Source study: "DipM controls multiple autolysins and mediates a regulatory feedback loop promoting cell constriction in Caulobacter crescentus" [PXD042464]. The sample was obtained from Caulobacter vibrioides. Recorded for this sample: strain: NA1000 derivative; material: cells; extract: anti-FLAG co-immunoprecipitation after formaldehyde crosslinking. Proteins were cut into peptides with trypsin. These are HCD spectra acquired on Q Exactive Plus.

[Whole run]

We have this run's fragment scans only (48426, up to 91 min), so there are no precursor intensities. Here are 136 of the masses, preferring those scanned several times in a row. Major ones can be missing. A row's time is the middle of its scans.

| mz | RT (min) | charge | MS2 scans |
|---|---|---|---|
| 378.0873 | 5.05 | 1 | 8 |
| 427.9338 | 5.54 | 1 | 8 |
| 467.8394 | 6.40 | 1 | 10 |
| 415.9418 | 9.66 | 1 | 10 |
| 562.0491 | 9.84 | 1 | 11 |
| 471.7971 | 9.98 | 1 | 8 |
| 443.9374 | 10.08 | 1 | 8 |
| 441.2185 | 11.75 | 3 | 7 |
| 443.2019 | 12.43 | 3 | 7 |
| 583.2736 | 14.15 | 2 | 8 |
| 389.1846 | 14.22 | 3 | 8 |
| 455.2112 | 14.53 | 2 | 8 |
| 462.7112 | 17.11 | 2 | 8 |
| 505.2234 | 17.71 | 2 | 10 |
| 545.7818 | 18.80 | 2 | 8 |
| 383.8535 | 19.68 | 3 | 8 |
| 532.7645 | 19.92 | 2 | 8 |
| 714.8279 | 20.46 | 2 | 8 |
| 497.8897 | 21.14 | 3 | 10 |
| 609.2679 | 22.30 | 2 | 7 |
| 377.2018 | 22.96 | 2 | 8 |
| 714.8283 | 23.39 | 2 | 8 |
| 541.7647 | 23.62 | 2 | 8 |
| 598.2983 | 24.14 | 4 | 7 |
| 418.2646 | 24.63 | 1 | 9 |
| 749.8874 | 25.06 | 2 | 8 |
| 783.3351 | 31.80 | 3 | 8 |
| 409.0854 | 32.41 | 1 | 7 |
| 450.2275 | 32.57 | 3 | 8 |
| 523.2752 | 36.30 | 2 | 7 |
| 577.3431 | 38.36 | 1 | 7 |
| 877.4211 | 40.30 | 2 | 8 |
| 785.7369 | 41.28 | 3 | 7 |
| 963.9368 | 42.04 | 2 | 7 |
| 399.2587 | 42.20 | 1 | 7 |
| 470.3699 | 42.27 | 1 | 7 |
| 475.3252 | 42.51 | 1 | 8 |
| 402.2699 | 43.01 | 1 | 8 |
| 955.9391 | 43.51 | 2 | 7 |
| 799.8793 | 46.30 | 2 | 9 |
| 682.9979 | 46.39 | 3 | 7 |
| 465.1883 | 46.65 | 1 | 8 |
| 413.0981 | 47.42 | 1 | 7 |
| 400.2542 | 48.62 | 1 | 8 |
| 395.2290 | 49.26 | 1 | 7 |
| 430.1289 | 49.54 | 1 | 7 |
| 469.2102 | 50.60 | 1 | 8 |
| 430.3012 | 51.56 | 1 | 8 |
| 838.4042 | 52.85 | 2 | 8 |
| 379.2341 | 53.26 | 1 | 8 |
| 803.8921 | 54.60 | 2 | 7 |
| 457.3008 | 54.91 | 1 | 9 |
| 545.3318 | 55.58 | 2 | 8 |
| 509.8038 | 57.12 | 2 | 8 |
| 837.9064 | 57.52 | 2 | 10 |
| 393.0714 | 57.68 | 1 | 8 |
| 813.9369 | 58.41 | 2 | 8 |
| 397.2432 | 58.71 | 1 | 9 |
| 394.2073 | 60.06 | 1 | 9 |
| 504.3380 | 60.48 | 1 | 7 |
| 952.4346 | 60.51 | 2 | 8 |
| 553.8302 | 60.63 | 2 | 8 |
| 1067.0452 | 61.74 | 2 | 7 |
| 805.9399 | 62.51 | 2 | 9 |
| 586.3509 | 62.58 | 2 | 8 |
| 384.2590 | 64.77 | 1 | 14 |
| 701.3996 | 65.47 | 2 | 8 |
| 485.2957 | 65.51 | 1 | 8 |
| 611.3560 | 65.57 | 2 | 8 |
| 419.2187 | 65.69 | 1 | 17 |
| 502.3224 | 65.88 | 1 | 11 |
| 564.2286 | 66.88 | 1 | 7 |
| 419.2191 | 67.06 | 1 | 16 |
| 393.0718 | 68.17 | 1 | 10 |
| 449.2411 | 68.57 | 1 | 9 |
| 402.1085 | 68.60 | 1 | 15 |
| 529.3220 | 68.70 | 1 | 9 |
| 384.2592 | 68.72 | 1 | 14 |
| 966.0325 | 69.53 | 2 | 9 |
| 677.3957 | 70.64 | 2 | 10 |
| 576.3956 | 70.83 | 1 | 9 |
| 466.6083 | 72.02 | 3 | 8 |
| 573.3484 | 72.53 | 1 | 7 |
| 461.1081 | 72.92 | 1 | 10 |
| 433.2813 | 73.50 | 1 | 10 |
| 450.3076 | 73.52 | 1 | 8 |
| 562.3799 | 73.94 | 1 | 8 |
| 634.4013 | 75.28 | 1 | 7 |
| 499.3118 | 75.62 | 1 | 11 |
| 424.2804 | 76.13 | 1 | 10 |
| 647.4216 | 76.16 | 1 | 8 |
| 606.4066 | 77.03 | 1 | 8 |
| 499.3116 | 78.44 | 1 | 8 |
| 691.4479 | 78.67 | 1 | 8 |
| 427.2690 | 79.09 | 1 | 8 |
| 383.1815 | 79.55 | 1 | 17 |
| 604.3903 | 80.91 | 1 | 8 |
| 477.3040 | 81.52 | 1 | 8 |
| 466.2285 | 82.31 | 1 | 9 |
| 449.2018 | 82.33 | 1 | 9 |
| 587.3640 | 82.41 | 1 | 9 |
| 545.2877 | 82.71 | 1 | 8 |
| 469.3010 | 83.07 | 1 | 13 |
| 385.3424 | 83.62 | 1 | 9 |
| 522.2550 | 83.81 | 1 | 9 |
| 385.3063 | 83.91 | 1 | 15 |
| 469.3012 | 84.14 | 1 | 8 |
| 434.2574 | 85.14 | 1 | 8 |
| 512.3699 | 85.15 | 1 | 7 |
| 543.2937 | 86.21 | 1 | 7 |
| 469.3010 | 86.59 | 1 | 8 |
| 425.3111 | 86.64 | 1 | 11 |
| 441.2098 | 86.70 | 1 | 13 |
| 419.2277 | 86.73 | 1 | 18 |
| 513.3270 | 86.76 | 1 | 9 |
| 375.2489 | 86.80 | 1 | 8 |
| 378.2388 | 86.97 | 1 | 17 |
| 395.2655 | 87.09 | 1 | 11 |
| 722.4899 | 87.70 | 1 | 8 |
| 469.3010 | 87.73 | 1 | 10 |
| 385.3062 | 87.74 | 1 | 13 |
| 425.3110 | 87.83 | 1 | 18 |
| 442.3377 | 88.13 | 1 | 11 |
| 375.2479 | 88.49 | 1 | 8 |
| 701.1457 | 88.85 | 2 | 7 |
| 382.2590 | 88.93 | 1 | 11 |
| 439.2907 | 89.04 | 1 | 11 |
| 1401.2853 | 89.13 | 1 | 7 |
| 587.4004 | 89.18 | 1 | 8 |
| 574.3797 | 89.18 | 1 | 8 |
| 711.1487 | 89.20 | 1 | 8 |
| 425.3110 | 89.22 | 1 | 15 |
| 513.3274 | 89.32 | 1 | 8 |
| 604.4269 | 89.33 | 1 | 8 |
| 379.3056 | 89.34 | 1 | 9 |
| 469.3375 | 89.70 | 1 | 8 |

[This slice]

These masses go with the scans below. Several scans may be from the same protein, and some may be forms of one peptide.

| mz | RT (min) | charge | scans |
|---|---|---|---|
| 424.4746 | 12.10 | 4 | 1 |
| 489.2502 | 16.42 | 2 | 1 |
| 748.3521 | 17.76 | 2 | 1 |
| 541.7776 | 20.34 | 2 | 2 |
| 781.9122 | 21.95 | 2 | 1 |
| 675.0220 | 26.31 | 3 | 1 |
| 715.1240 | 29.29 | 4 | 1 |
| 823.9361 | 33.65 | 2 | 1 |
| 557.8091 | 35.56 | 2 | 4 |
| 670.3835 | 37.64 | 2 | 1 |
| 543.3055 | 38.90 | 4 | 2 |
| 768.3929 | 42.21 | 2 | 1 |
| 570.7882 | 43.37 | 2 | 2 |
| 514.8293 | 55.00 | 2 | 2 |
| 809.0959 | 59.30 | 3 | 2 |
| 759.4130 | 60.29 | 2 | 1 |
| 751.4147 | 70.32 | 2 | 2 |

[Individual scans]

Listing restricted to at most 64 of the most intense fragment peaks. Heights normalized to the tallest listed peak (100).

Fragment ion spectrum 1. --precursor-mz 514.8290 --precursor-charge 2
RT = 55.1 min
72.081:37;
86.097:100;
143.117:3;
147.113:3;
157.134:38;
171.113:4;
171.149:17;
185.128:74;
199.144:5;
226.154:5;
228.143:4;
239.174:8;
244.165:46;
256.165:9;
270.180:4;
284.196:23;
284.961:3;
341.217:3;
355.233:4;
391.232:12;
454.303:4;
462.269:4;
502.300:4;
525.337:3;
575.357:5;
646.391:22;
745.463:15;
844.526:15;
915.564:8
Assigned peaks: [(72.081, "imm V"), (86.097, "imm L/I"), (143.117, "int(AV-CO)"), (147.113, "y1"), (157.134, "a2"), (171.113, "int(AV)"), (171.149, "int(VV-CO)"), (185.128, "b2"), (199.144, "int(VV)"), (226.154, "y2-H2O"), (244.165, "y2"), (256.165, "int(ALA)"), (270.180, "int(AVV)"), (284.196, "b3"), (341.217, "int(AVVA)"), (355.233, "int(VALA)"), (391.232, "y3"), (454.303, "b5"), (462.269, "y4"), (575.357, "y5"), (646.391, "y6"), (745.463, "y7"), (844.526, "y8"), (915.564, "y9")]
Proposed sequence: IAVVALAFPK [very strong, 99%]
Source protein: Oxidoreductase (CCNA_01178, A0A0H3C6N8)

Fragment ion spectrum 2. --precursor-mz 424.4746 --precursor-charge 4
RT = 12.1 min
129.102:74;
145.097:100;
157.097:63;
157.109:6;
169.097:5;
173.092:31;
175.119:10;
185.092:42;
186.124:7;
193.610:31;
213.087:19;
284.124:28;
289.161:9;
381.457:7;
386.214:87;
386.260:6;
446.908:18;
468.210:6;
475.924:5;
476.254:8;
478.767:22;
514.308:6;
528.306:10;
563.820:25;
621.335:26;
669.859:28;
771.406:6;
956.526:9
Assigned peaks: [(129.102, "int(VG-CO)"), (145.097, "a2"), (157.097, "int(VG)"), (157.109, "y1-H2O"), (169.097, "int(AP)"), (173.092, "b2"), (175.119, "y1"), (185.092, "int(PS)"), (186.124, "int(GK)"), (193.610, "y4++"), (213.087, "int(PD)"), (284.124, "int(PDA)"), (289.161, "y3"), (381.457, "y16++++"), (386.214, "y4"), (446.908, "y14+++"), (468.210, "int(PSPDA)"), (475.924, "y15+++"), (476.254, "y15+++ isotope"), (478.767, "y10++"), (514.308, "y5"), (528.306, "y11++"), (563.820, "y12++"), (621.335, "y13++"), (669.859, "y14++"), (771.406, "y8"), (956.526, "y10")]
Proposed sequence: TAPSPDAVGKDAAKPGGR [very strong, 99%]
Source protein: Uncharacterized protein (CCNA_03970, A0A0H3IWJ9)

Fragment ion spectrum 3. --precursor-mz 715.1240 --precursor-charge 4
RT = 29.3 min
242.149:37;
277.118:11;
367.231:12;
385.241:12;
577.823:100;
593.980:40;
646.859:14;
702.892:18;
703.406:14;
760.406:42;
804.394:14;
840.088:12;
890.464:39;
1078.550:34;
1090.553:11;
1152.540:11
Assigned peaks: [(242.149, "b3"), (577.823, "y10++"), (593.980, "y15+++"), (702.892, "y12++"), (760.406, "y13++"), (890.464, "y15++"), (1078.550, "b11"), (1090.553, "y19++")]
Proposed sequence: AGLVVTHDIGDPYDIHPANKQEVGRR [weak, 60%]; else something unlisted [weak, 40%]
Source protein: Sialic acid-specific 9-O-acetylesterase (CCNA_03151, A0A0H3CCH7), if the peptide is right

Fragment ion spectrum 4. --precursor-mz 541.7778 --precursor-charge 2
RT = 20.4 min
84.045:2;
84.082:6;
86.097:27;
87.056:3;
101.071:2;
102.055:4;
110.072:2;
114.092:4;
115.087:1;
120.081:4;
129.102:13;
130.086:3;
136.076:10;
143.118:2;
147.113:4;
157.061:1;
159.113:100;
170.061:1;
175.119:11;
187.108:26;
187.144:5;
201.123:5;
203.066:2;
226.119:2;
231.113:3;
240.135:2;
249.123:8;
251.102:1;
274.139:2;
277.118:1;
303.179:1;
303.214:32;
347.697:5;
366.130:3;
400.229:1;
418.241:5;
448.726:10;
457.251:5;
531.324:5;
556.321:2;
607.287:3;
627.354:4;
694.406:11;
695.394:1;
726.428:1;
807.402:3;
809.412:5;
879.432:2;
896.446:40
Assigned peaks: [(84.082, "imm K-NH3"), (86.097, "imm L/I"), (136.076, "imm Y"), (159.113, "a2"), (175.119, "y1"), (187.108, "b2"), (203.066, "int(SD)"), (274.139, "b3"), (303.214, "y2"), (347.697, "y5++"), (366.130, "int(SDY)"), (400.229, "y3-H2O"), (418.241, "y3"), (448.726, "y7++"), (531.324, "y4"), (809.412, "y6"), (896.446, "y7")]
Proposed sequence: SVSDYLDKR [very strong, 99%]
Source protein: Alpha/beta hydrolase family protein (CCNA_01943, A0A0H3C8L2)
Probably co-isolated: EKPQEGEVVAVGPGAR [z=3] - y3 303.179, y5 457.251, y6 556.321, y7 627.354, y8 726.428

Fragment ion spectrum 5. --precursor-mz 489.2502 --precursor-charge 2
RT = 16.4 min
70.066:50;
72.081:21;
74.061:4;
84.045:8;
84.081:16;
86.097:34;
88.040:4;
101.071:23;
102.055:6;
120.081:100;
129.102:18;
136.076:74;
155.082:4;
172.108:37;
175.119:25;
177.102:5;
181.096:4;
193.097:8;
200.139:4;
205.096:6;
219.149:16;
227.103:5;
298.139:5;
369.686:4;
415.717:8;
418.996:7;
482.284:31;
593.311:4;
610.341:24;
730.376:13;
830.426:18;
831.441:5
Assigned peaks: [(84.045, "imm Q-NH3"), (86.097, "imm L/I"), (101.071, "imm Q"), (120.081, "imm F"), (136.076, "imm Y"), (175.119, "y1"), (177.102, "a2"), (205.096, "b2"), (415.717, "y7++"), (482.284, "y4"), (593.311, "y5-NH3"), (610.341, "y5"), (830.426, "y7")]
Proposed sequence: FGYQGHIR [very strong, 99%]
Source protein: Oxidoreductase (CCNA_01178, A0A0H3C6N8)

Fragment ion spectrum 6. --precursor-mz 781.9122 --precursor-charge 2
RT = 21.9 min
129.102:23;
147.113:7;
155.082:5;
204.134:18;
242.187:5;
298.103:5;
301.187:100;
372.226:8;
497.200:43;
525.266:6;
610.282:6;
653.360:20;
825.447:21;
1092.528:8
Assigned peaks: [(129.102, "y1-H2O"), (147.113, "y1"), (155.082, "a2"), (204.134, "y2"), (242.187, "int(LK)"), (301.187, "y3"), (372.226, "y4"), (497.200, "b5"), (525.266, "int(PGAEVA)"), (610.282, "b6"), (653.360, "y7-H2O"), (825.447, "y9"), (1092.528, "b11")]
Proposed sequence: (-17.03)-QAEQGLKPGAEVAPGK [very strong, 99%]
Source protein: Uncharacterized protein (CCNA_03970, A0A0H3IWJ9)

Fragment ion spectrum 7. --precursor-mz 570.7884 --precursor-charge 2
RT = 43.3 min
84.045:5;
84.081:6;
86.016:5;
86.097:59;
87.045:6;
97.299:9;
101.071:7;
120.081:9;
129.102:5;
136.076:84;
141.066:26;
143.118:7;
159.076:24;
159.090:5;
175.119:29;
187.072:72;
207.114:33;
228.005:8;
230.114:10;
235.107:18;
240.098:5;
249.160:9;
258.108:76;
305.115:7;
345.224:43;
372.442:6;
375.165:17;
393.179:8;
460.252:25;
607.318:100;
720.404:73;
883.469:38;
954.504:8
Assigned peaks: [(86.097, "imm L/I"), (120.081, "imm F"), (136.076, "imm Y"), (159.076, "a2"), (175.119, "y1"), (187.072, "b2"), (207.114, "int(AY-CO)"), (230.114, "a3"), (235.107, "int(AY)"), (240.098, "b3-H2O"), (258.108, "b3"), (345.224, "y3"), (460.252, "y4"), (607.318, "y5"), (720.404, "y6"), (883.469, "y7"), (954.504, "y8")]
Proposed sequence: ADAYIFDAVR [very strong, 99%]
Source protein: 3-ketoacyl-CoA thiolase (CCNA_00075, A0A0H3C565)

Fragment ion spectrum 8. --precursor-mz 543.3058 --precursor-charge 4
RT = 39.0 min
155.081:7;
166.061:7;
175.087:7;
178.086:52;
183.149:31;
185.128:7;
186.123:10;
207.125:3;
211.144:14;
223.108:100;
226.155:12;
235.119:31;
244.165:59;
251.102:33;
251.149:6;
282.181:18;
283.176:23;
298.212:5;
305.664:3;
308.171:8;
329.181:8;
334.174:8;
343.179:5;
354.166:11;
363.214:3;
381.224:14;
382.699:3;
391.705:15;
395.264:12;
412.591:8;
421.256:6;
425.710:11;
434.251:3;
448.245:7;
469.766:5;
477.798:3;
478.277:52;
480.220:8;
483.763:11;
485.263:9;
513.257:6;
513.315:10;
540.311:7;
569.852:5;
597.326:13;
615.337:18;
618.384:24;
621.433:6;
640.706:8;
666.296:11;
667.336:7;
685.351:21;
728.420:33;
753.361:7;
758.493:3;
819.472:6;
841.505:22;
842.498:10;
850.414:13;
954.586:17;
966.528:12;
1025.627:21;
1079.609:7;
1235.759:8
Assigned peaks: [(155.081, "int(PG)"), (183.149, "int(PI-CO)"), (185.128, "int(IA)"), (186.123, "int(GK)"), (207.125, "int(HP-CO)"), (211.144, "int(PI)"), (223.108, "a2"), (226.155, "y2-H2O"), (235.119, "int(HP)"), (244.165, "y2"), (251.102, "b2"), (251.149, "int(LH)"), (282.181, "int(API)"), (283.176, "int(PGK)"), (298.212, "int(IAL)"), (308.171, "y5++"), (363.214, "y3-H2O"), (381.224, "y3"), (395.264, "int(PIAL)"), (412.591, "y11+++"), (421.256, "y7++"), (477.798, "y8++"), (478.277, "y4"), (485.263, "int(LHPH)"), (513.315, "y9++"), (615.337, "y5"), (618.384, "y11++"), (621.433, "int(PIALIL)"), (640.706, "y18+++"), (728.420, "y6"), (819.472, "y15++"), (841.505, "y7"), (954.586, "y8"), (1025.627, "y9"), (1235.759, "y11")]
Proposed sequence: YSPGKTETAPIALILHPHPK [very strong, 99%]
Source protein: Alpha/beta hydrolase family protein (CCNA_01943, A0A0H3C8L2)

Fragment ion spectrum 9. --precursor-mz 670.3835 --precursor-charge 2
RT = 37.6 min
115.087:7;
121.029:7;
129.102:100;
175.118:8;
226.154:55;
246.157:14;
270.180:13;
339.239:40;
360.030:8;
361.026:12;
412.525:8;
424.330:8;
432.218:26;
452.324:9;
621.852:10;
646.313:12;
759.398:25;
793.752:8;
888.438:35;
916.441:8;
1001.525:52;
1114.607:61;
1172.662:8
Assigned peaks: [(175.118, "y1"), (226.154, "b2"), (246.157, "y2"), (339.239, "b3"), (424.330, "a4"), (432.218, "y4"), (452.324, "b4"), (621.852, "y11++"), (646.313, "y6"), (759.398, "y7"), (888.438, "y8"), (1001.525, "y9"), (1114.607, "y10")]
Proposed sequence: PKLIELVDGEAR [very strong, 99%]
Source protein: Oxidoreductase (CCNA_01178, A0A0H3C6N8)

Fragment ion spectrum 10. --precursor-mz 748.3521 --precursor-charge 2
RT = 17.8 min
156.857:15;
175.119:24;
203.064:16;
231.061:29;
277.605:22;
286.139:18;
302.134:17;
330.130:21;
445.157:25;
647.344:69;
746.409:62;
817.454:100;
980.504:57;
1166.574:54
Assigned peaks: [(175.119, "y1"), (203.064, "a2"), (231.061, "b2"), (286.139, "int(VDA)"), (302.134, "a3"), (330.130, "b3"), (445.157, "b4"), (647.344, "y5"), (746.409, "y6"), (817.454, "y7"), (980.504, "y8"), (1166.574, "y10")]
Proposed sequence: DDVDAYAVESQKR [very strong, 99%]
Source protein: 3-ketoacyl-CoA thiolase (CCNA_00075, A0A0H3C565)

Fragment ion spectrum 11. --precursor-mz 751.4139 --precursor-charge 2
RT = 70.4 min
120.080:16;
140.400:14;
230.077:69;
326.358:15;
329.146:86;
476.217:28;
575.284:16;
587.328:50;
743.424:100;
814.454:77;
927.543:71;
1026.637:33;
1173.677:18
Assigned peaks: [(120.080, "imm F"), (230.077, "b2"), (329.146, "b3"), (476.217, "b4"), (575.284, "b5"), (587.328, "y5"), (743.424, "y7"), (814.454, "y8"), (927.543, "y9"), (1173.677, "y11")]
Proposed sequence: DNVFVLAGVPAIMR [very strong, 99%]
Source protein: Competence/damage-inducible protein CinA (CCNA_02756, A0A0H3CBF9)

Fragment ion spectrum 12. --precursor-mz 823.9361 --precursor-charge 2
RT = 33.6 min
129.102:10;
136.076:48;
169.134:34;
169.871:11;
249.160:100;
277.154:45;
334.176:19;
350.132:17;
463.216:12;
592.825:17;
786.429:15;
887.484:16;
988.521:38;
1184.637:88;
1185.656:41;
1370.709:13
Assigned peaks: [(129.102, "y1-H2O"), (136.076, "imm Y"), (249.160, "a2"), (277.154, "b2"), (334.176, "b3"), (350.132, "int(YGE)"), (463.216, "b4"), (592.825, "y12++"), (786.429, "y8"), (887.484, "y9"), (988.521, "y10"), (1184.637, "y12"), (1370.709, "y14")]
Proposed sequence: LYGEPVTTGPEVVSAK [strong, 90%]
Source protein: Sialic acid-specific 9-O-acetylesterase (CCNA_03151, A0A0H3CCH7)

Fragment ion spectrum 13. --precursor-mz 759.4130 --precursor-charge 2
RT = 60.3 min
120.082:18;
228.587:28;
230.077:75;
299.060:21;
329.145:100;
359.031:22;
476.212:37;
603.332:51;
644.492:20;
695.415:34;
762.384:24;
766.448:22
Against scan 11, the neutral mass is about 16.00 Da heavier. Shared peaks include that scan's b2, b3 and b4. Shifted by that mass: scan 11's y5 to 603.332.
Assigned peaks: [(120.082, "imm F"), (230.077, "b2"), (329.145, "b3"), (476.212, "b4"), (603.332, "y5"), (695.415, "y7-CH4SO")]
Proposed sequence: DNVFVLAGVPAIM(+15.99)R [strong, 90%]
Source protein: Competence/damage-inducible protein CinA (CCNA_02756, A0A0H3CBF9)

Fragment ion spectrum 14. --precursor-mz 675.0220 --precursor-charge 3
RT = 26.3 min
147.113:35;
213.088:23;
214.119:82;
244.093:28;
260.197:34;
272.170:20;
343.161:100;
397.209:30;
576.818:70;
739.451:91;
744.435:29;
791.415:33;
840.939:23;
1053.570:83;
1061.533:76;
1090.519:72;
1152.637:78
Assigned peaks: [(214.119, "b2"), (244.093, "int(NE)"), (272.170, "y2"), (343.161, "b3"), (576.818, "y10++"), (739.451, "y6"), (791.415, "y15++"), (840.939, "y16++"), (1053.570, "y9"), (1152.637, "y10")]
Proposed sequence: VNEVEGSGVVGEQPELKPR [strong, 90%]
Source protein: Protein ApaG (apaG, Q9A655)

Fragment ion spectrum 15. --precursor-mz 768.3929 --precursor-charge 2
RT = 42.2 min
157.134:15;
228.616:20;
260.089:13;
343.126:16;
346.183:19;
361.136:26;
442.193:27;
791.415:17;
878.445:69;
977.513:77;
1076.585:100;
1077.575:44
Assigned peaks: [(260.089, "b3"), (343.126, "b4-H2O"), (346.183, "y4"), (361.136, "b4"), (442.193, "b5-H2O"), (791.415, "y8"), (878.445, "y9"), (977.513, "y10"), (1076.585, "y11")]
Proposed sequence: SGDTVVVSFAQVGGGR [strong, 90%]
Source protein: Sialic acid-specific 9-O-acetylesterase (CCNA_03151, A0A0H3CCH7)

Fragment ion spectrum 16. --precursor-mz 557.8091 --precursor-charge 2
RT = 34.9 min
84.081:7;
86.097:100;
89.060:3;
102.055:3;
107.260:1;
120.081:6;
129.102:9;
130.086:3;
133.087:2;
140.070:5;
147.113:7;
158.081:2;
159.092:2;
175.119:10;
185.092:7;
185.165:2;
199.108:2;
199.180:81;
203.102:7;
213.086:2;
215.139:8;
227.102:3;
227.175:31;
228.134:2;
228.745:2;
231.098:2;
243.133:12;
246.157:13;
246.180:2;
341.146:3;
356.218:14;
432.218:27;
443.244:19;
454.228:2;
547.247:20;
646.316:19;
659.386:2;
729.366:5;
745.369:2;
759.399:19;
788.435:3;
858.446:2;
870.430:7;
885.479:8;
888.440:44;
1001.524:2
Against scan 9, this peptide measures about 225.15 Da lighter. The peaks in common include that scan's y1, y2, y4, y6, y7, y8 and y9. Shifted by that mass: that scan's b4 to 227.175 (b2 here).
Assigned peaks: [(86.097, "imm L/I"), (102.055, "imm E"), (175.119, "y1"), (199.180, "a2"), (215.139, "int(IE-CO)"), (227.175, "b2"), (243.133, "int(IE)"), (246.157, "y2"), (356.218, "b3"), (432.218, "y4"), (547.247, "y5"), (646.316, "y6"), (759.399, "y7"), (870.430, "y8-H2O"), (888.440, "y8"), (1001.524, "y9")]
Proposed sequence: LIELVDGEAR [very strong, 99%]
Source protein: Oxidoreductase (CCNA_01178, A0A0H3C6N8)

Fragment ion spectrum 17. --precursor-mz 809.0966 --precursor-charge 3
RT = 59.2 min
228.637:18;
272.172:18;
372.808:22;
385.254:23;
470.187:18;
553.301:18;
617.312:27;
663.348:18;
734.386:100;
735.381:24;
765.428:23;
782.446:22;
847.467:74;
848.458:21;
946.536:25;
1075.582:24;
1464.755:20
Assigned peaks: [(272.172, "y2"), (385.254, "y3"), (470.187, "int(EPDQ)"), (617.312, "b11-H2O++"), (663.348, "y5"), (734.386, "y6"), (765.428, "b7-NH3"), (782.446, "b7"), (847.467, "y7"), (946.536, "y8"), (1075.582, "y9")]
Proposed sequence: QVGVRIEPDQEVEVLAYDLPR [strong, 90%]
Source protein: Oxidoreductase (CCNA_01178, A0A0H3C6N8)

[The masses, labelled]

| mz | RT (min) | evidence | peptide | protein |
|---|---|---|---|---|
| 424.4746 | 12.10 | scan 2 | TAPSPDAVGKDAAKPGGR | Uncharacterized protein (A0A0H3IWJ9) |
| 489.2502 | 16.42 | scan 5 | FGYQGHIR | Oxidoreductase (A0A0H3C6N8) |
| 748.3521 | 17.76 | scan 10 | DDVDAYAVESQKR | 3-ketoacyl-CoA thiolase (A0A0H3C565) |
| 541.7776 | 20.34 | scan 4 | SVSDYLDKR | Alpha/beta hydrolase family protein (A0A0H3C8L2) |
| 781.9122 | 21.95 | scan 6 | (-17.03)-QAEQGLKPGAEVAPGK | Uncharacterized protein (A0A0H3IWJ9) |
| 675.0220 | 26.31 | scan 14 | VNEVEGSGVVGEQPELKPR | apaG |
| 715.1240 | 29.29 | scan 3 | AGLVVTHDIGDPYDIHPANKQEVGRR (uncertain) | Sialic acid-specific 9-O-acetylesterase (A0A0H3CCH7), if the peptide is right |
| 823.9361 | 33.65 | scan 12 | LYGEPVTTGPEVVSAK | Sialic acid-specific 9-O-acetylesterase (A0A0H3CCH7) |
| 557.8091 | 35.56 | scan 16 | LIELVDGEAR | Oxidoreductase (A0A0H3C6N8) |
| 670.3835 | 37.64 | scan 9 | PKLIELVDGEAR | Oxidoreductase (A0A0H3C6N8) |
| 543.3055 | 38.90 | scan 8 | YSPGKTETAPIALILHPHPK | Alpha/beta hydrolase family protein (A0A0H3C8L2) |
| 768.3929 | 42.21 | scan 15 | SGDTVVVSFAQVGGGR | Sialic acid-specific 9-O-acetylesterase (A0A0H3CCH7) |
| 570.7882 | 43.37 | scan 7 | ADAYIFDAVR | 3-ketoacyl-CoA thiolase (A0A0H3C565) |
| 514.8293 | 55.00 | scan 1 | IAVVALAFPK | Oxidoreductase (A0A0H3C6N8) |
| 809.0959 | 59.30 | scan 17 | QVGVRIEPDQEVEVLAYDLPR | Oxidoreductase (A0A0H3C6N8) |
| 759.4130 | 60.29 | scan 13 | DNVFVLAGVPAIM(+15.99)R | Competence/damage-inducible protein CinA (A0A0H3CBF9) |
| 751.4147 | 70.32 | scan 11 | DNVFVLAGVPAIMR | Competence/damage-inducible protein CinA (A0A0H3CBF9) |

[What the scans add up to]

- Scans 1, 5, 9, 16 and 17: 5 peptides of Oxidoreductase (CCNA_01178, A0A0H3C6N8). These scans cover residues 2-13, 55-85 and 102-109 of its 168 residues.
- Scans 2 and 6: 2 peptides of Uncharacterized protein (CCNA_03970, A0A0H3IWJ9). These scans cover residues 30-63 of its 63 residues.
- Scans 4 and 8: 2 peptides of Alpha/beta hydrolase family protein (CCNA_01943, A0A0H3C8L2). These scans cover residues 17-36 and 202-210 of its 216 residues.
- Scans 7 and 10: 2 peptides of 3-ketoacyl-CoA thiolase (CCNA_00075, A0A0H3C565). These scans cover residues 2-11 and 164-176 of its 401 residues.
- Scans 12 and 15: 2 peptides of Sialic acid-specific 9-O-acetylesterase (CCNA_03151, A0A0H3CCH7). These scans cover residues 536-551 and 553-568 of its 637 residues. Scan 3 may belong here too.